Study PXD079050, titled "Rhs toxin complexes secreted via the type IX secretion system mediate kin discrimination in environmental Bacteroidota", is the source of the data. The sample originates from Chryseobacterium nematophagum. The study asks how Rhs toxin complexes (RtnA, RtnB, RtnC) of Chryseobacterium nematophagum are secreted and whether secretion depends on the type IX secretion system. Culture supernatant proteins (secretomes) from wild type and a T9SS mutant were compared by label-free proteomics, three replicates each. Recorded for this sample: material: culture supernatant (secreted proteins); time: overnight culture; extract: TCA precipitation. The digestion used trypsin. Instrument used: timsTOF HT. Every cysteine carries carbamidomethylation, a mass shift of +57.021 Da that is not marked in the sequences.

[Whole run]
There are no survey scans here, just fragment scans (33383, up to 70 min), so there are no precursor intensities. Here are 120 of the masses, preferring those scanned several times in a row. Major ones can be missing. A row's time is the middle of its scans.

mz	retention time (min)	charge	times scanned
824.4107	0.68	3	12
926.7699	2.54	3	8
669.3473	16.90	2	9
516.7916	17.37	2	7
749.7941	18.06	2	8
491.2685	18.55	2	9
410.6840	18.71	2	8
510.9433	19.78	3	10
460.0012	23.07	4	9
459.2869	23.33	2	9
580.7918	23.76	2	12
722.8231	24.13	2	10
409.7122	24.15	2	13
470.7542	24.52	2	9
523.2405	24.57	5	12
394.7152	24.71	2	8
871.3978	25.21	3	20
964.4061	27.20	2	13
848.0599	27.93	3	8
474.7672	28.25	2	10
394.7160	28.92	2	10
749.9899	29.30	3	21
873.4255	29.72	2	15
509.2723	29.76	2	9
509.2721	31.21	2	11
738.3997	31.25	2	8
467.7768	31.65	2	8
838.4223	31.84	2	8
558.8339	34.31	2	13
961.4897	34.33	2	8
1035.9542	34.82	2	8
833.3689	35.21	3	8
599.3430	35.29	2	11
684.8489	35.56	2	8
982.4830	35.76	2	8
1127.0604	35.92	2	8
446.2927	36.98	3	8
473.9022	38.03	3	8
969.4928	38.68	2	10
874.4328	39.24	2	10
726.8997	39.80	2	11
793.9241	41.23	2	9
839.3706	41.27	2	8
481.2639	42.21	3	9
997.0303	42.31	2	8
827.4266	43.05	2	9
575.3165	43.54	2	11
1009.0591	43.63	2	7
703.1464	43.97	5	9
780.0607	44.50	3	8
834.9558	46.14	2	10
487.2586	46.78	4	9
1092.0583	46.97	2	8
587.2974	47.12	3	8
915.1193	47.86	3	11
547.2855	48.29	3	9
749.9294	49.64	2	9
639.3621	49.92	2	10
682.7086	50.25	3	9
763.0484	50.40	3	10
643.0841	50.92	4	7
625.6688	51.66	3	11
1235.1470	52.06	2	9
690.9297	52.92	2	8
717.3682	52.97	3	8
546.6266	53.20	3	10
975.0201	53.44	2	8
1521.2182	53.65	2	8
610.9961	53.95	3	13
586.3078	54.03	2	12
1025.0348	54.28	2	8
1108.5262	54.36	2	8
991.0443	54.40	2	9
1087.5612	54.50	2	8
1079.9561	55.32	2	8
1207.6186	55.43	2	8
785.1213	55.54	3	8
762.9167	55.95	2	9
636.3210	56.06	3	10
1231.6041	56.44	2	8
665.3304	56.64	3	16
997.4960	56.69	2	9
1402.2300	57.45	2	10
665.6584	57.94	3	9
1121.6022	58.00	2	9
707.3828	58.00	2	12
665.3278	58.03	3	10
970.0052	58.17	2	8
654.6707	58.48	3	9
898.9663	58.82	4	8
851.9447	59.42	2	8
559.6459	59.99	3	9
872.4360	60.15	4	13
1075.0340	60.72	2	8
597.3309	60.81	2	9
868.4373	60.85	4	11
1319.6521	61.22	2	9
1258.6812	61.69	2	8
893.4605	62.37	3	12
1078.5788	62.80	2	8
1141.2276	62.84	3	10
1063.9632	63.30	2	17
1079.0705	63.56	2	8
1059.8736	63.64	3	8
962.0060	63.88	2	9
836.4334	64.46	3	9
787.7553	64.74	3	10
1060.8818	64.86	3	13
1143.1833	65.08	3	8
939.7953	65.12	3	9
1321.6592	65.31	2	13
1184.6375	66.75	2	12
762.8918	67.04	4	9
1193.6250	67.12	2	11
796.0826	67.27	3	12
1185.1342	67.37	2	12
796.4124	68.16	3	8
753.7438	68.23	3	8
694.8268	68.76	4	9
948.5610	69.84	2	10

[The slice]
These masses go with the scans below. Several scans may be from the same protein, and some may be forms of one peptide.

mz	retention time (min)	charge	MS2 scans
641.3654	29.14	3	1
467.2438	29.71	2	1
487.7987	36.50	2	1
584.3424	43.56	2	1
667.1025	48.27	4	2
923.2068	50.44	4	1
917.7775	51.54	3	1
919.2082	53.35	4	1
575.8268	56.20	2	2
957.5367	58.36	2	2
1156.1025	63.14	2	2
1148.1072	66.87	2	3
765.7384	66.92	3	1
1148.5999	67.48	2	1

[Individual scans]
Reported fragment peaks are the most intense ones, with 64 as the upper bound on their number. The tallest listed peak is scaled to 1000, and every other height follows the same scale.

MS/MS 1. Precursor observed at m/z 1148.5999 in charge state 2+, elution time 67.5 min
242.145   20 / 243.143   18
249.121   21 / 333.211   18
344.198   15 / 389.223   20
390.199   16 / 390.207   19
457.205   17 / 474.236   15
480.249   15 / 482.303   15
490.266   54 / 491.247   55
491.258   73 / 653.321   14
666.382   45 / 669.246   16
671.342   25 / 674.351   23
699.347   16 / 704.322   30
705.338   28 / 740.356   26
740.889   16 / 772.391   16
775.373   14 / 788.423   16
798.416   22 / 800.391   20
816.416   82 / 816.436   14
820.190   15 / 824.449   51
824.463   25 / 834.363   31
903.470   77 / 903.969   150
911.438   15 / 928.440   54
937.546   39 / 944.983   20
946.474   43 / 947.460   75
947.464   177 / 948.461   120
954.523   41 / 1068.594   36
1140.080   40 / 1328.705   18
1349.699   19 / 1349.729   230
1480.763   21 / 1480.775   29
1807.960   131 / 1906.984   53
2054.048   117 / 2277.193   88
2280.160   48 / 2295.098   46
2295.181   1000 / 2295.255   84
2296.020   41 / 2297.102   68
Suggested sequence: IQ[+0.9840]FTPDLMPSDILGTSVFSVK [likely, 70%] or IQFTPDLMPSDILGTSVFSVK picked at isotope +1 [long shot, 20%]
From: MoxR family ATPase (D1632_04220, A0A3M7LET3)
Marked peaks (top candidate): 333.211 y3; 666.382 y6; 824.449 y8; 937.546 y9; 1349.729 y13; 1480.775 y14; 740.889 y14++; 903.470 y17++; 1906.984 y18; 2054.048 y19; 390.199 b3; 491.247 b4; 816.416 b7; 947.460 b8; 788.423 y15-H2O++; 944.983 y18-H2O++; 798.416 b7-H2O; 1140.080 precursor-NH3++; 903.969 y17++ 13C

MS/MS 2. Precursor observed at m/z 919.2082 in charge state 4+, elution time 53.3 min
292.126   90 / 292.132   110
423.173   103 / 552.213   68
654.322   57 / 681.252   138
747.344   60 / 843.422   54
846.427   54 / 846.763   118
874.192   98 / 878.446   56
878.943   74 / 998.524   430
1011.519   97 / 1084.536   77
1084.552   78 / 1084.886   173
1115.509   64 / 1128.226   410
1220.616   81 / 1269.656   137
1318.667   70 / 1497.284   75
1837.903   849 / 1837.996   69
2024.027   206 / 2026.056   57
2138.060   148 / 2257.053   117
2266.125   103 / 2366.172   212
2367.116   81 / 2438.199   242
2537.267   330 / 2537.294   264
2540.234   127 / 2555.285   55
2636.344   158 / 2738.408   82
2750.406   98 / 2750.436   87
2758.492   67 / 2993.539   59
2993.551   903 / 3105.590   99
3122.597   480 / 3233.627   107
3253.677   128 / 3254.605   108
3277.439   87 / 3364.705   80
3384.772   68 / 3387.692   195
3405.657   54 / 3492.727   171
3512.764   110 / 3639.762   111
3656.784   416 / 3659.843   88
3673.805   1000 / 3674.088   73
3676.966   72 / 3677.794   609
Suggested sequence: YQMEEPFLVVATQNPIEHEGTYRLPEAQLDR [very likely, 90%]
From: MoxR family ATPase (D1632_04220, A0A3M7LET3)
Marked peaks: 2024.027 y17; 2138.060 y18; 2266.125 y19; 2438.199 y21; 2537.267 y22; 846.427 y22+++; 2636.344 y23; 1318.667 y23++; 2993.551 y26; 1497.284 y26++; 998.524 y26+++; 3122.597 y27; 1084.552 y28+++; 1128.226 y29+++; 292.132 b2; 423.173 b3; 552.213 b4; 681.252 b5; 3105.590 y27-NH3; 3233.627 y28-H2O; 3364.705 y29-H2O; 3492.727 y30-H2O; 3673.805 precursor; 846.763 y22+++ 13C; 1084.886 y28+++ 13C

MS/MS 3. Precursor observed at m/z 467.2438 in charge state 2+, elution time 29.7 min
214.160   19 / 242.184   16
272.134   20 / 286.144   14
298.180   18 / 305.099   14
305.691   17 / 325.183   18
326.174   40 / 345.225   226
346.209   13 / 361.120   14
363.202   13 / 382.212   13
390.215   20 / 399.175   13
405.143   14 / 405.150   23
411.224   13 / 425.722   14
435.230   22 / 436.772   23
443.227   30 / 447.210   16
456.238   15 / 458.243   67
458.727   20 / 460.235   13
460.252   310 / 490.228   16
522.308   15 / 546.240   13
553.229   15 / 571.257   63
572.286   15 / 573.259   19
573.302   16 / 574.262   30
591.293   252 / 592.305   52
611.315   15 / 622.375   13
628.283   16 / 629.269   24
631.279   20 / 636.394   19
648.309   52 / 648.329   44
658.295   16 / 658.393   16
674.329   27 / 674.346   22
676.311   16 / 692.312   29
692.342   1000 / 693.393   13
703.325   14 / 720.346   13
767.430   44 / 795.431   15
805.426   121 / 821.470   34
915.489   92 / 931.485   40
Suggested sequence: QITMDGIR [near certain, 99%]
From: MoxR family ATPase (D1632_04220, A0A3M7LET3)
Marked peaks: 345.225 y3; 460.252 y4; 591.293 y5; 692.342 y6; 805.426 y7; 443.227 y4-NH3; 574.262 y5-NH3; 674.329 y6-H2O; 326.174 b3-NH3; 571.257 b5-H2O; 628.283 b6-H2O; 458.243 precursor-H2O++; 405.143 internal-TMDG

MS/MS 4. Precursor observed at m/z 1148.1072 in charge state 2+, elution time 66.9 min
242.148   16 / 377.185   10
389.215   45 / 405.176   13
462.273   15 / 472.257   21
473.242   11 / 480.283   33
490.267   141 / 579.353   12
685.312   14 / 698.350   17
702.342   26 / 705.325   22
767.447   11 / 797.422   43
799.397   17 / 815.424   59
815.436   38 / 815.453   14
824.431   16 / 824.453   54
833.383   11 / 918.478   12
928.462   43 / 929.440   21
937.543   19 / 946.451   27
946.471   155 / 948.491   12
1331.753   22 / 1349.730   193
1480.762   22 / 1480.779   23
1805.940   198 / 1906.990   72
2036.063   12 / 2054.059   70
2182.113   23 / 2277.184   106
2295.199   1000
Suggested sequence: IQFTPDLMPSDILGTSVFSVK [near certain, 99%]
From: MoxR family ATPase (D1632_04220, A0A3M7LET3)
Marked peaks: 480.283 y4; 579.353 y5; 824.453 y8; 937.543 y9; 1349.730 y13; 1480.779 y14; 797.422 y15++; 1805.940 y17; 1906.990 y18; 2054.059 y19; 2182.113 y20; 242.148 b2; 389.215 b3; 490.267 b4; 702.342 b6; 815.424 b7; 946.471 b8; 462.273 y4-H2O; 2036.063 y19-H2O; 472.257 b4-H2O; 473.242 b4-NH3; 685.312 b6-NH3; 928.462 b8-H2O; 929.440 b8-NH3; 918.478 a8; 2295.199 precursor; 377.185 internal-QFT

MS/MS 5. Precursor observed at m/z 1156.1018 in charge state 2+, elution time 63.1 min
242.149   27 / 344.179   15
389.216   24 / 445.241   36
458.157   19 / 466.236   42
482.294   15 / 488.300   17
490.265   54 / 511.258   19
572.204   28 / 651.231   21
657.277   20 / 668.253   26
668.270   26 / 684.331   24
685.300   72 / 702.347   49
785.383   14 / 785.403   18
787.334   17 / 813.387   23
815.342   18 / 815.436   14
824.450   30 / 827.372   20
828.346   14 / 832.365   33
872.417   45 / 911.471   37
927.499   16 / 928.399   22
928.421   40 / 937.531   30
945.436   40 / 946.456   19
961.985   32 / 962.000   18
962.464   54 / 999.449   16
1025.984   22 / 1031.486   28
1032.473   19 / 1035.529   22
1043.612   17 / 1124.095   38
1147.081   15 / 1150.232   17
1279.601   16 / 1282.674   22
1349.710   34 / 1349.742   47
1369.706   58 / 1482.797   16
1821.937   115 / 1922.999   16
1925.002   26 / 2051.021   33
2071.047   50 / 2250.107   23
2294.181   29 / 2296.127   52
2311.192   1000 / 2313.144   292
Compared with scan 4, this peptide measures about 15.99 Da heavier. The peaks in common include scan 4's b2, b3, b4, b6, b7, y8, y9 and y13. Moved by the same mass: that scan's b8 to 962.464, y17 to 1821.937, y18 to 1922.999.
Suggested sequence: IQFTPDLM[+15.9949]PSDILGTSVFSVK [very likely, 90%]
From: MoxR family ATPase (D1632_04220, A0A3M7LET3)
Marked peaks: 824.450 y8; 937.531 y9; 1349.742 y13; 1821.937 y17; 911.471 y17++; 1922.999 y18; 961.985 y18++; 1035.529 y19++; 242.149 b2; 389.216 b3; 490.265 b4; 702.347 b6; 815.436 b7; 962.464 b8; 684.331 b6-H2O; 945.436 b8-NH3; 1124.095 precursor-CH4SO++; 1147.081 precursor-H2O++; 2311.192 precursor

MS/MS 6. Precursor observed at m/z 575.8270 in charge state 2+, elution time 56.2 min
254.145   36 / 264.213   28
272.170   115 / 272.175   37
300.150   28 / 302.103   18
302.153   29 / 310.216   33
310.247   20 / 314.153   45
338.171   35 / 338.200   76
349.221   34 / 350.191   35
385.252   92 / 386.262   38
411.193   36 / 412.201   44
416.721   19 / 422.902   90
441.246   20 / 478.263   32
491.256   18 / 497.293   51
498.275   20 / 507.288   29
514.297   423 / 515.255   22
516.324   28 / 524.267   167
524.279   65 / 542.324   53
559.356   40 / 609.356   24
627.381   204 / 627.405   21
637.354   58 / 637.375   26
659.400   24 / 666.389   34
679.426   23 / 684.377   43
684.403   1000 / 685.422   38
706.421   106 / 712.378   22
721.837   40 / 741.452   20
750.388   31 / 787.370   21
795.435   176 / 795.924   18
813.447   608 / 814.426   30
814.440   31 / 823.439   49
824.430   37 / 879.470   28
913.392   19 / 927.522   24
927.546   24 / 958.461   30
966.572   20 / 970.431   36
Suggested sequence: [-17.0265]-QILEGIEIPR [near certain, 99%]
From: MoxR family ATPase (D1632_04220, A0A3M7LET3)
Marked peaks: 272.170 y2; 385.252 y3; 514.297 y4; 627.381 y5; 684.403 y6; 813.447 y7; 524.267 b5; 637.354 b6; 879.470 b8; 666.389 y6-H2O; 795.435 y7-H2O; 310.216 a3; 609.356 a6

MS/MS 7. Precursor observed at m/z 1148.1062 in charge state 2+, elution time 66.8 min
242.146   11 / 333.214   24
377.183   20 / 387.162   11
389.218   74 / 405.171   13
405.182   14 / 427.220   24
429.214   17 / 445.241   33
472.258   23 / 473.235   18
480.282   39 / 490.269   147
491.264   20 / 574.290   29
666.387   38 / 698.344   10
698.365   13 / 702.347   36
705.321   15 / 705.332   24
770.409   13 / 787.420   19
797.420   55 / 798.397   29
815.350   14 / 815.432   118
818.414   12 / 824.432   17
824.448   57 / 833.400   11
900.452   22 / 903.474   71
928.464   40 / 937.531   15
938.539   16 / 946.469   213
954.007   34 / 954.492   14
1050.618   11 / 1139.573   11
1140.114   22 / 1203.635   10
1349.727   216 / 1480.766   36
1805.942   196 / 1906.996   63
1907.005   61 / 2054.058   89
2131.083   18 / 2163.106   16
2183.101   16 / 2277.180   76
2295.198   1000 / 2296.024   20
The same precursor as scan 4 and at about the same time. Shared peaks include scan 4's y8, y9, y13, y14, y15++, y17, y18 and y19.
Suggested sequence: IQFTPDLMPSDILGTSVFSVK [near certain, 99%]
From: MoxR family ATPase (D1632_04220, A0A3M7LET3)
Marked peaks: 333.214 y3; 480.282 y4; 666.387 y6; 824.448 y8; 937.531 y9; 1050.618 y10; 1349.727 y13; 1480.766 y14; 797.420 y15++; 1805.942 y17; 903.474 y17++; 1906.996 y18; 954.007 y18++; 2054.058 y19; 242.146 b2; 389.218 b3; 490.269 b4; 702.347 b6; 815.432 b7; 946.469 b8; 472.258 b4-H2O; 473.235 b4-NH3; 798.397 b7-NH3; 928.464 b8-H2O; 2131.083 b20-H2O; 1139.573 precursor-NH3++; 2295.198 precursor; 377.183 internal-QFT; 427.220 internal-TPDL; 429.214 internal-LMPS; 938.539 y9 13C

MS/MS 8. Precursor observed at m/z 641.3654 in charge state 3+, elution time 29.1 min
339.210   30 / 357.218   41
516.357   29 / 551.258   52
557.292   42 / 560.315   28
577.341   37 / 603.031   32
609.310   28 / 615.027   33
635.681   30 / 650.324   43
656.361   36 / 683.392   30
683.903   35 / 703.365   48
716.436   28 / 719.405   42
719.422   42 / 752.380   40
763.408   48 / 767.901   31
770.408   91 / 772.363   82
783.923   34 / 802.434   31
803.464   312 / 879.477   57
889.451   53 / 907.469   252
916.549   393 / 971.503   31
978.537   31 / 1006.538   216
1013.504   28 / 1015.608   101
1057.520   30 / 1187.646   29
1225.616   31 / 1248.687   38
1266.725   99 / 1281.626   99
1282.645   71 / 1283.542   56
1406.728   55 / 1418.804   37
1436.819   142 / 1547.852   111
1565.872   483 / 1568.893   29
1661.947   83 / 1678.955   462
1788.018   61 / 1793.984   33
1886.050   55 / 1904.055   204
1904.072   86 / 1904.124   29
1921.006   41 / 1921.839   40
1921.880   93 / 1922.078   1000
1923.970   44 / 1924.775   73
Suggested sequence: DKIEAVNHVISAEQLKK [near certain, 99%]
From: MoxR family ATPase (D1632_04220, A0A3M7LET3)
Marked peaks: 516.357 y4; 716.436 y6; 803.464 y7; 916.549 y8; 1015.608 y9; 1266.725 y11; 683.392 y12++; 1436.819 y13; 1565.872 y14; 1678.955 y15; 357.218 b3; 557.292 b5; 656.361 b6; 770.408 b7; 907.469 b8; 1006.538 b9; 560.315 b10++; 1406.728 b13; 767.901 b14++; 1418.804 y13-H2O; 1547.852 y14-H2O; 1661.947 y15-NH3; 889.451 b8-H2O; 879.477 b16-H2O++; 978.537 a9; 635.681 precursor-NH3+++; 1922.078 precursor

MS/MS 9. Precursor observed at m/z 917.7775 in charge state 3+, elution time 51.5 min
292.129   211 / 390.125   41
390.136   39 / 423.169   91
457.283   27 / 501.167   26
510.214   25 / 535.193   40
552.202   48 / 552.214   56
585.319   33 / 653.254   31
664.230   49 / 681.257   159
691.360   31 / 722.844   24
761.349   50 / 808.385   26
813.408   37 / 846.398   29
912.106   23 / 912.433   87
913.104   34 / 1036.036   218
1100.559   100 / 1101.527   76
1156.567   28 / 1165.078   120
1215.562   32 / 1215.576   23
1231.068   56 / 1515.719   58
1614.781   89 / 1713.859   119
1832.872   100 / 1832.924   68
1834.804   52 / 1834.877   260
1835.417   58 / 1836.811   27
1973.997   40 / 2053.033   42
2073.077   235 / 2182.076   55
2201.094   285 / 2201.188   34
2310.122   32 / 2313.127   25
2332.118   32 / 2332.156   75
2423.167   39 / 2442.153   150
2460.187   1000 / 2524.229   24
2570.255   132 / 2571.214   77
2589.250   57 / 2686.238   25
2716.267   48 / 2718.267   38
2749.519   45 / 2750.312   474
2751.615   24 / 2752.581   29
Against scan 2, the neutral mass is about 922.49 Da lighter. Shared peaks include that scan's b2, b3, b4 and b5. Shifted by that mass: that scan's y17 to 1101.527 (y9 here), y18 to 1215.576 (y10 here), y21 to 1515.719 (y13 here), y22 to 1614.781 (y14 here), y23 to 1713.859 (y15 here).
Suggested sequence: YQMEEPFLVVATQNPIEHEGTYR [near certain, 99%]
From: MoxR family ATPase (D1632_04220, A0A3M7LET3)
Marked peaks: 1101.527 y9; 1215.576 y10; 722.844 y12++; 1515.719 y13; 1614.781 y14; 1713.859 y15; 1973.997 y17; 1036.036 y18++; 1100.559 y19++; 1165.078 y20++; 2460.187 y21; 292.129 b2; 423.169 b3; 552.214 b4; 681.257 b5; 2053.033 y18-H2O; 2182.076 y19-H2O; 1156.567 y20-NH3++; 2442.153 y21-H2O; 2570.255 y22-H2O; 2571.214 y22-NH3; 535.193 b4-NH3; 664.230 b5-NH3; 912.106 precursor-NH3+++; 390.136 internal-MEE; 457.283 internal-PFLV

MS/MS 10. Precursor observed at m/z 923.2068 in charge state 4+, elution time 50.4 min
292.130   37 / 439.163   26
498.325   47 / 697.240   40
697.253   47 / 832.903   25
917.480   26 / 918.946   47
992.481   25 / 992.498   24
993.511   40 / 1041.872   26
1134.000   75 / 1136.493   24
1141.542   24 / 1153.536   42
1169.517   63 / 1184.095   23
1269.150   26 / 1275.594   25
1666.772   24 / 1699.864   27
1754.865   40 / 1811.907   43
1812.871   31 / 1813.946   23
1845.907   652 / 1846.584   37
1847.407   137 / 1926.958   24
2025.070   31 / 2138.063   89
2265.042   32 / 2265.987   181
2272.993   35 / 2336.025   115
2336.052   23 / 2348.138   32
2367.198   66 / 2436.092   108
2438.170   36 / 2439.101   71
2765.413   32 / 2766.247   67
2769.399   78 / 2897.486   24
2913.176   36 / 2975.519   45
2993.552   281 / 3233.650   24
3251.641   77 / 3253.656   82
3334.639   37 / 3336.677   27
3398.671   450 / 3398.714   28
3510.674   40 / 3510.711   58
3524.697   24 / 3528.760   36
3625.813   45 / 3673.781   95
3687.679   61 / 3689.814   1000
Against scan 2, this peptide measures about 15.99 Da heavier. Shared peaks include that scan's b2, y18, y21 and y26. Shifted by that mass: scan 2's b3 to 439.163, b5 to 697.253.
Suggested sequence: YQM[+15.9949]EEPFLVVATQNPIEHEGTYRLPEAQLDR [very likely, 90%]
From: MoxR family ATPase (D1632_04220, A0A3M7LET3)
Marked peaks: 1926.958 y16; 2138.063 y18; 2367.198 y20; 1184.095 y20++; 2438.170 y21; 1269.150 y22++; 2993.552 y26; 3251.641 y28; 3398.671 y29; 1699.864 y29++; 292.130 b2; 439.163 b3; 697.253 b5; 1153.536 b9; 1666.772 b14; 2975.519 y26-H2O; 3233.650 y28-H2O; 1754.865 y30-H2O++; 1136.493 b9-NH3; 3336.677 b29-CH4SO; 918.946 precursor-NH3++++; 3689.814 precursor

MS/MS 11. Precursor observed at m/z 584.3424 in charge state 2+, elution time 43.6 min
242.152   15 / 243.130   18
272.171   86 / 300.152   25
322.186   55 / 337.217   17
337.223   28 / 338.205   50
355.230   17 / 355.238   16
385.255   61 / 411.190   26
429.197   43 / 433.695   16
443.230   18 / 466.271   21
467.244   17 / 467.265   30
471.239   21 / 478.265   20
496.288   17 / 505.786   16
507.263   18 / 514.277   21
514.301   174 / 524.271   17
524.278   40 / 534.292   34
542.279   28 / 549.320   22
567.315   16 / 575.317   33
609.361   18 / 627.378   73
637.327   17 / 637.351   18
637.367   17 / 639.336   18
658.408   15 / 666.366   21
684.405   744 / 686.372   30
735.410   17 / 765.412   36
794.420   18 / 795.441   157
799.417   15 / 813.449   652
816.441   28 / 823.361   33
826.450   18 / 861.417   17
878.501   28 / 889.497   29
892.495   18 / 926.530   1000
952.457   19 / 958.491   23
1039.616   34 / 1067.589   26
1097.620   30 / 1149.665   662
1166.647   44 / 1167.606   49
Relative to scan 6, this peptide measures about 17.03 Da heavier. Recurring here: scan 6's y2, y3, y4, y5, y6 and y7.
Suggested sequence: QILEGIEIPR [near certain, 99%]
From: MoxR family ATPase (D1632_04220, A0A3M7LET3)
Marked peaks: 272.171 y2; 385.255 y3; 514.301 y4; 627.378 y5; 684.405 y6; 813.449 y7; 926.530 y8; 1039.616 y9; 242.152 b2; 355.230 b3; 496.288 y4-H2O; 609.361 y5-H2O; 795.441 y7-H2O; 337.223 b3-H2O; 338.205 b3-NH3; 466.271 b4-H2O; 467.244 b4-NH3; 524.271 b5-NH3; 637.351 b6-NH3; 765.412 b7-H2O; 878.501 b8-H2O; 429.197 internal-EGIE

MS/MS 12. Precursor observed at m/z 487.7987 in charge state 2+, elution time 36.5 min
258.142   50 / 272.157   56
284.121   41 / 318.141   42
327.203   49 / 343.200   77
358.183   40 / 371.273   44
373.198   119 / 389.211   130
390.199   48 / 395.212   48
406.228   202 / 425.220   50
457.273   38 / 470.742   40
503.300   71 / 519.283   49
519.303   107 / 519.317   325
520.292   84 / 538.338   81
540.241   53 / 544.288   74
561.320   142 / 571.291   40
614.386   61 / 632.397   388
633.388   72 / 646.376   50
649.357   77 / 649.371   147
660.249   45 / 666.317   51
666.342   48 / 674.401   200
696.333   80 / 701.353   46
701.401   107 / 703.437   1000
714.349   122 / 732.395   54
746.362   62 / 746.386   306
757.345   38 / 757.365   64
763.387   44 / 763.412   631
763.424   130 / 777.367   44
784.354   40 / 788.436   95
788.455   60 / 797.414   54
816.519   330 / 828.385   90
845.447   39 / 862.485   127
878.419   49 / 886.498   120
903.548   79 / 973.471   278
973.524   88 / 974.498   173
Suggested sequence: ASLALLTASK [near certain, 99%]
From: MoxR family ATPase (D1632_04220, A0A3M7LET3)
Marked peaks: 406.228 y4; 519.317 y5; 632.397 y6; 703.437 y7; 816.519 y8; 903.548 y9; 272.157 b3; 343.200 b4; 389.211 y4-NH3; 614.386 y6-H2O

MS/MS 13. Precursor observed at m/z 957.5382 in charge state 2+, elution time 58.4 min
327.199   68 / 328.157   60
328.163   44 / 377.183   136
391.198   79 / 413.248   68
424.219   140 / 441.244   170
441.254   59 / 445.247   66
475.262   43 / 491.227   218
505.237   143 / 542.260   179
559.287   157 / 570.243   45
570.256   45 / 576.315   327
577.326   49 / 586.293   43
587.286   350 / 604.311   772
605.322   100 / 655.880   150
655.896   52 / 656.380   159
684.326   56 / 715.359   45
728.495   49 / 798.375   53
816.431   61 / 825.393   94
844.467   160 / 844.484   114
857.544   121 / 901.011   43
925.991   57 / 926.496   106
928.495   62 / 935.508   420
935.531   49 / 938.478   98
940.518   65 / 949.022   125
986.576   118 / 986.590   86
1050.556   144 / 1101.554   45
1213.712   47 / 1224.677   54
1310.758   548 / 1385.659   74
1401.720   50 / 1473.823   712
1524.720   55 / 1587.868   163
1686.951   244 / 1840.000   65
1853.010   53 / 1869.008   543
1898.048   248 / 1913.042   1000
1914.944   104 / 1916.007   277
Suggested sequence: INVNYPNLEEEILIIK [near certain, 99%]
From: MoxR family ATPase (D1632_04220, A0A3M7LET3)
Marked peaks: 728.495 y6; 857.544 y7; 986.576 y8; 1213.712 y10; 1310.758 y11; 655.880 y11++; 1473.823 y12; 1587.868 y13; 1686.951 y14; 327.199 b3; 441.244 b4; 604.311 b5; 928.495 b8; 424.219 b4-NH3; 586.293 b5-H2O; 587.286 b5-NH3; 684.326 b6-NH3; 798.375 b7-NH3; 576.315 a5; 949.022 precursor-NH3++; 328.163 internal-NVN; 377.183 internal-VNY; 491.227 internal-NVNY; 656.380 y11++ 13C

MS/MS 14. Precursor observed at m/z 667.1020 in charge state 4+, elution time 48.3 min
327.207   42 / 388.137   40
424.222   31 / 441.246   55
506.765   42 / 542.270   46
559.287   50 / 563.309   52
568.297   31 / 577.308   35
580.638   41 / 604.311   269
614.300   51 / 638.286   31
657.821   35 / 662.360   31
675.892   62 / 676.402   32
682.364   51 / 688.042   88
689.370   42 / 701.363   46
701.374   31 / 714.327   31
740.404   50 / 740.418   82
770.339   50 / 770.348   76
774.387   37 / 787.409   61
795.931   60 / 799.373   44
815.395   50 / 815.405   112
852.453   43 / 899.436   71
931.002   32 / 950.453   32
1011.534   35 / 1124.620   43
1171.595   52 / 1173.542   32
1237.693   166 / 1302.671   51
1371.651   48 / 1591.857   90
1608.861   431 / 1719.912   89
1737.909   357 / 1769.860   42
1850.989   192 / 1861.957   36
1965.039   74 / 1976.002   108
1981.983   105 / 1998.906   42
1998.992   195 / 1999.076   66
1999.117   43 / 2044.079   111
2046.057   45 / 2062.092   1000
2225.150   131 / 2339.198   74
Compared with scan 13, this peptide measures about 751.32 Da heavier. The peaks in common include that scan's b3, b4 and b5. Shifted by that mass: scan 13's y7 to 1608.861 (y13 here), y8 to 1737.909 (y14 here), y10 to 1965.039 (y16 here), y11 to 2062.092 (y17 here), y12 to 2225.150 (y18 here).
Suggested sequence: INVNYPNLEEEILIIKNEHENK [near certain, 99%]
From: MoxR family ATPase (D1632_04220, A0A3M7LET3)
Marked peaks: 770.339 y6; 1011.534 y8; 1124.620 y9; 1237.693 y10; 675.892 y11++; 740.418 y12++; 1608.861 y13; 1737.909 y14; 1850.989 y15; 1965.039 y16; 2062.092 y17; 688.042 y17+++; 2225.150 y18; 2339.198 y19; 327.207 b3; 441.246 b4; 604.311 b5; 701.363 b6; 815.405 b7; 638.286 y5-H2O; 1591.857 y13-NH3; 795.931 y13-H2O++; 1719.912 y14-H2O; 2044.079 y17-H2O; 424.222 b4-NH3; 787.409 a7; 388.137 internal-EEE

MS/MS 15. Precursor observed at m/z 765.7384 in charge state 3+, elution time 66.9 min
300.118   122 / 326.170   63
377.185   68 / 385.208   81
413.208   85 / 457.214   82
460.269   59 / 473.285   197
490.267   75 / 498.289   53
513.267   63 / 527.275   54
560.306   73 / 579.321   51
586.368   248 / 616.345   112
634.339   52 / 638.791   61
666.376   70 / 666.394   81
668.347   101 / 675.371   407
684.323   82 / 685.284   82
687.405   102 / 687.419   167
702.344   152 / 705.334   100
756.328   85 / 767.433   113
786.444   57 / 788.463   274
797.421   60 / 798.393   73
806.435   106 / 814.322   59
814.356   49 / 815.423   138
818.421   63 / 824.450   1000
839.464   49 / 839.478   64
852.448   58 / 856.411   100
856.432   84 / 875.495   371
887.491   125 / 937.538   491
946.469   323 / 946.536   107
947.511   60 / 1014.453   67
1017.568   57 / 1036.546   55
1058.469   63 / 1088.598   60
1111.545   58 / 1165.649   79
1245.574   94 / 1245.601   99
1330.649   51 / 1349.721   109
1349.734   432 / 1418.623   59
The same neutral mass as scan 7, at another charge and at about the same time. Recurring here: that scan's b6, b7, b8, y6, y8, y9, y13 and y15++.
Suggested sequence: IQFTPDLMPSDILGTSVFSVK [near certain, 99%]
From: MoxR family ATPase (D1632_04220, A0A3M7LET3)
Marked peaks: 666.376 y6; 767.433 y7; 824.450 y8; 937.538 y9; 1165.649 y11; 1349.734 y13; 675.371 y13++; 797.421 y15++; 490.267 b4; 702.344 b6; 815.423 b7; 946.469 b8; 1245.574 b11; 806.435 y8-H2O; 460.269 y9-H2O++; 684.323 b6-H2O; 798.393 b7-NH3; 300.118 internal-PSD; 326.170 internal-PDL; 457.214 internal-PDLM

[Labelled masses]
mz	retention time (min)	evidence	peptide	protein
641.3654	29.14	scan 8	DKIEAVNHVISAEQLKK	MoxR family ATPase (A0A3M7LET3)
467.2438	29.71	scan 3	QITMDGIR	MoxR family ATPase (A0A3M7LET3)
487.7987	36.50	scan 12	ASLALLTASK	MoxR family ATPase (A0A3M7LET3)
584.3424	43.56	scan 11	QILEGIEIPR	MoxR family ATPase (A0A3M7LET3)
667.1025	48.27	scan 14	INVNYPNLEEEILIIKNEHENK	MoxR family ATPase (A0A3M7LET3)
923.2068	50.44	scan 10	YQM[+15.9949]EEPFLVVATQNPIEHEGTYRLPEAQLDR	MoxR family ATPase (A0A3M7LET3)
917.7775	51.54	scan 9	YQMEEPFLVVATQNPIEHEGTYR	MoxR family ATPase (A0A3M7LET3)
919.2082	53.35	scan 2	YQMEEPFLVVATQNPIEHEGTYRLPEAQLDR	MoxR family ATPase (A0A3M7LET3)
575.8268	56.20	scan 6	[-17.0265]-QILEGIEIPR	MoxR family ATPase (A0A3M7LET3)
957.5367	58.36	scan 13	INVNYPNLEEEILIIK	MoxR family ATPase (A0A3M7LET3)
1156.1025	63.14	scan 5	IQFTPDLM[+15.9949]PSDILGTSVFSVK	MoxR family ATPase (A0A3M7LET3)
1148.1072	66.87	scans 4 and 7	IQFTPDLMPSDILGTSVFSVK	MoxR family ATPase (A0A3M7LET3)
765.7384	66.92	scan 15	IQFTPDLMPSDILGTSVFSVK	MoxR family ATPase (A0A3M7LET3)
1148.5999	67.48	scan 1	IQ[+0.9840]FTPDLMPSDILGTSVFSVK (uncertain)	MoxR family ATPase (A0A3M7LET3)

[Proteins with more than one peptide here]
- Scans 1, 2, 3, 4, 5, 6, 7, 8, 9, 10, 11, 12, 13, 14 and 15: 9 peptides of MoxR family ATPase (D1632_04220, A0A3M7LET3). These scans cover residues 93-113, 153-191, 196-217, 220-236, 275-284 and 331-340 of its 340 residues.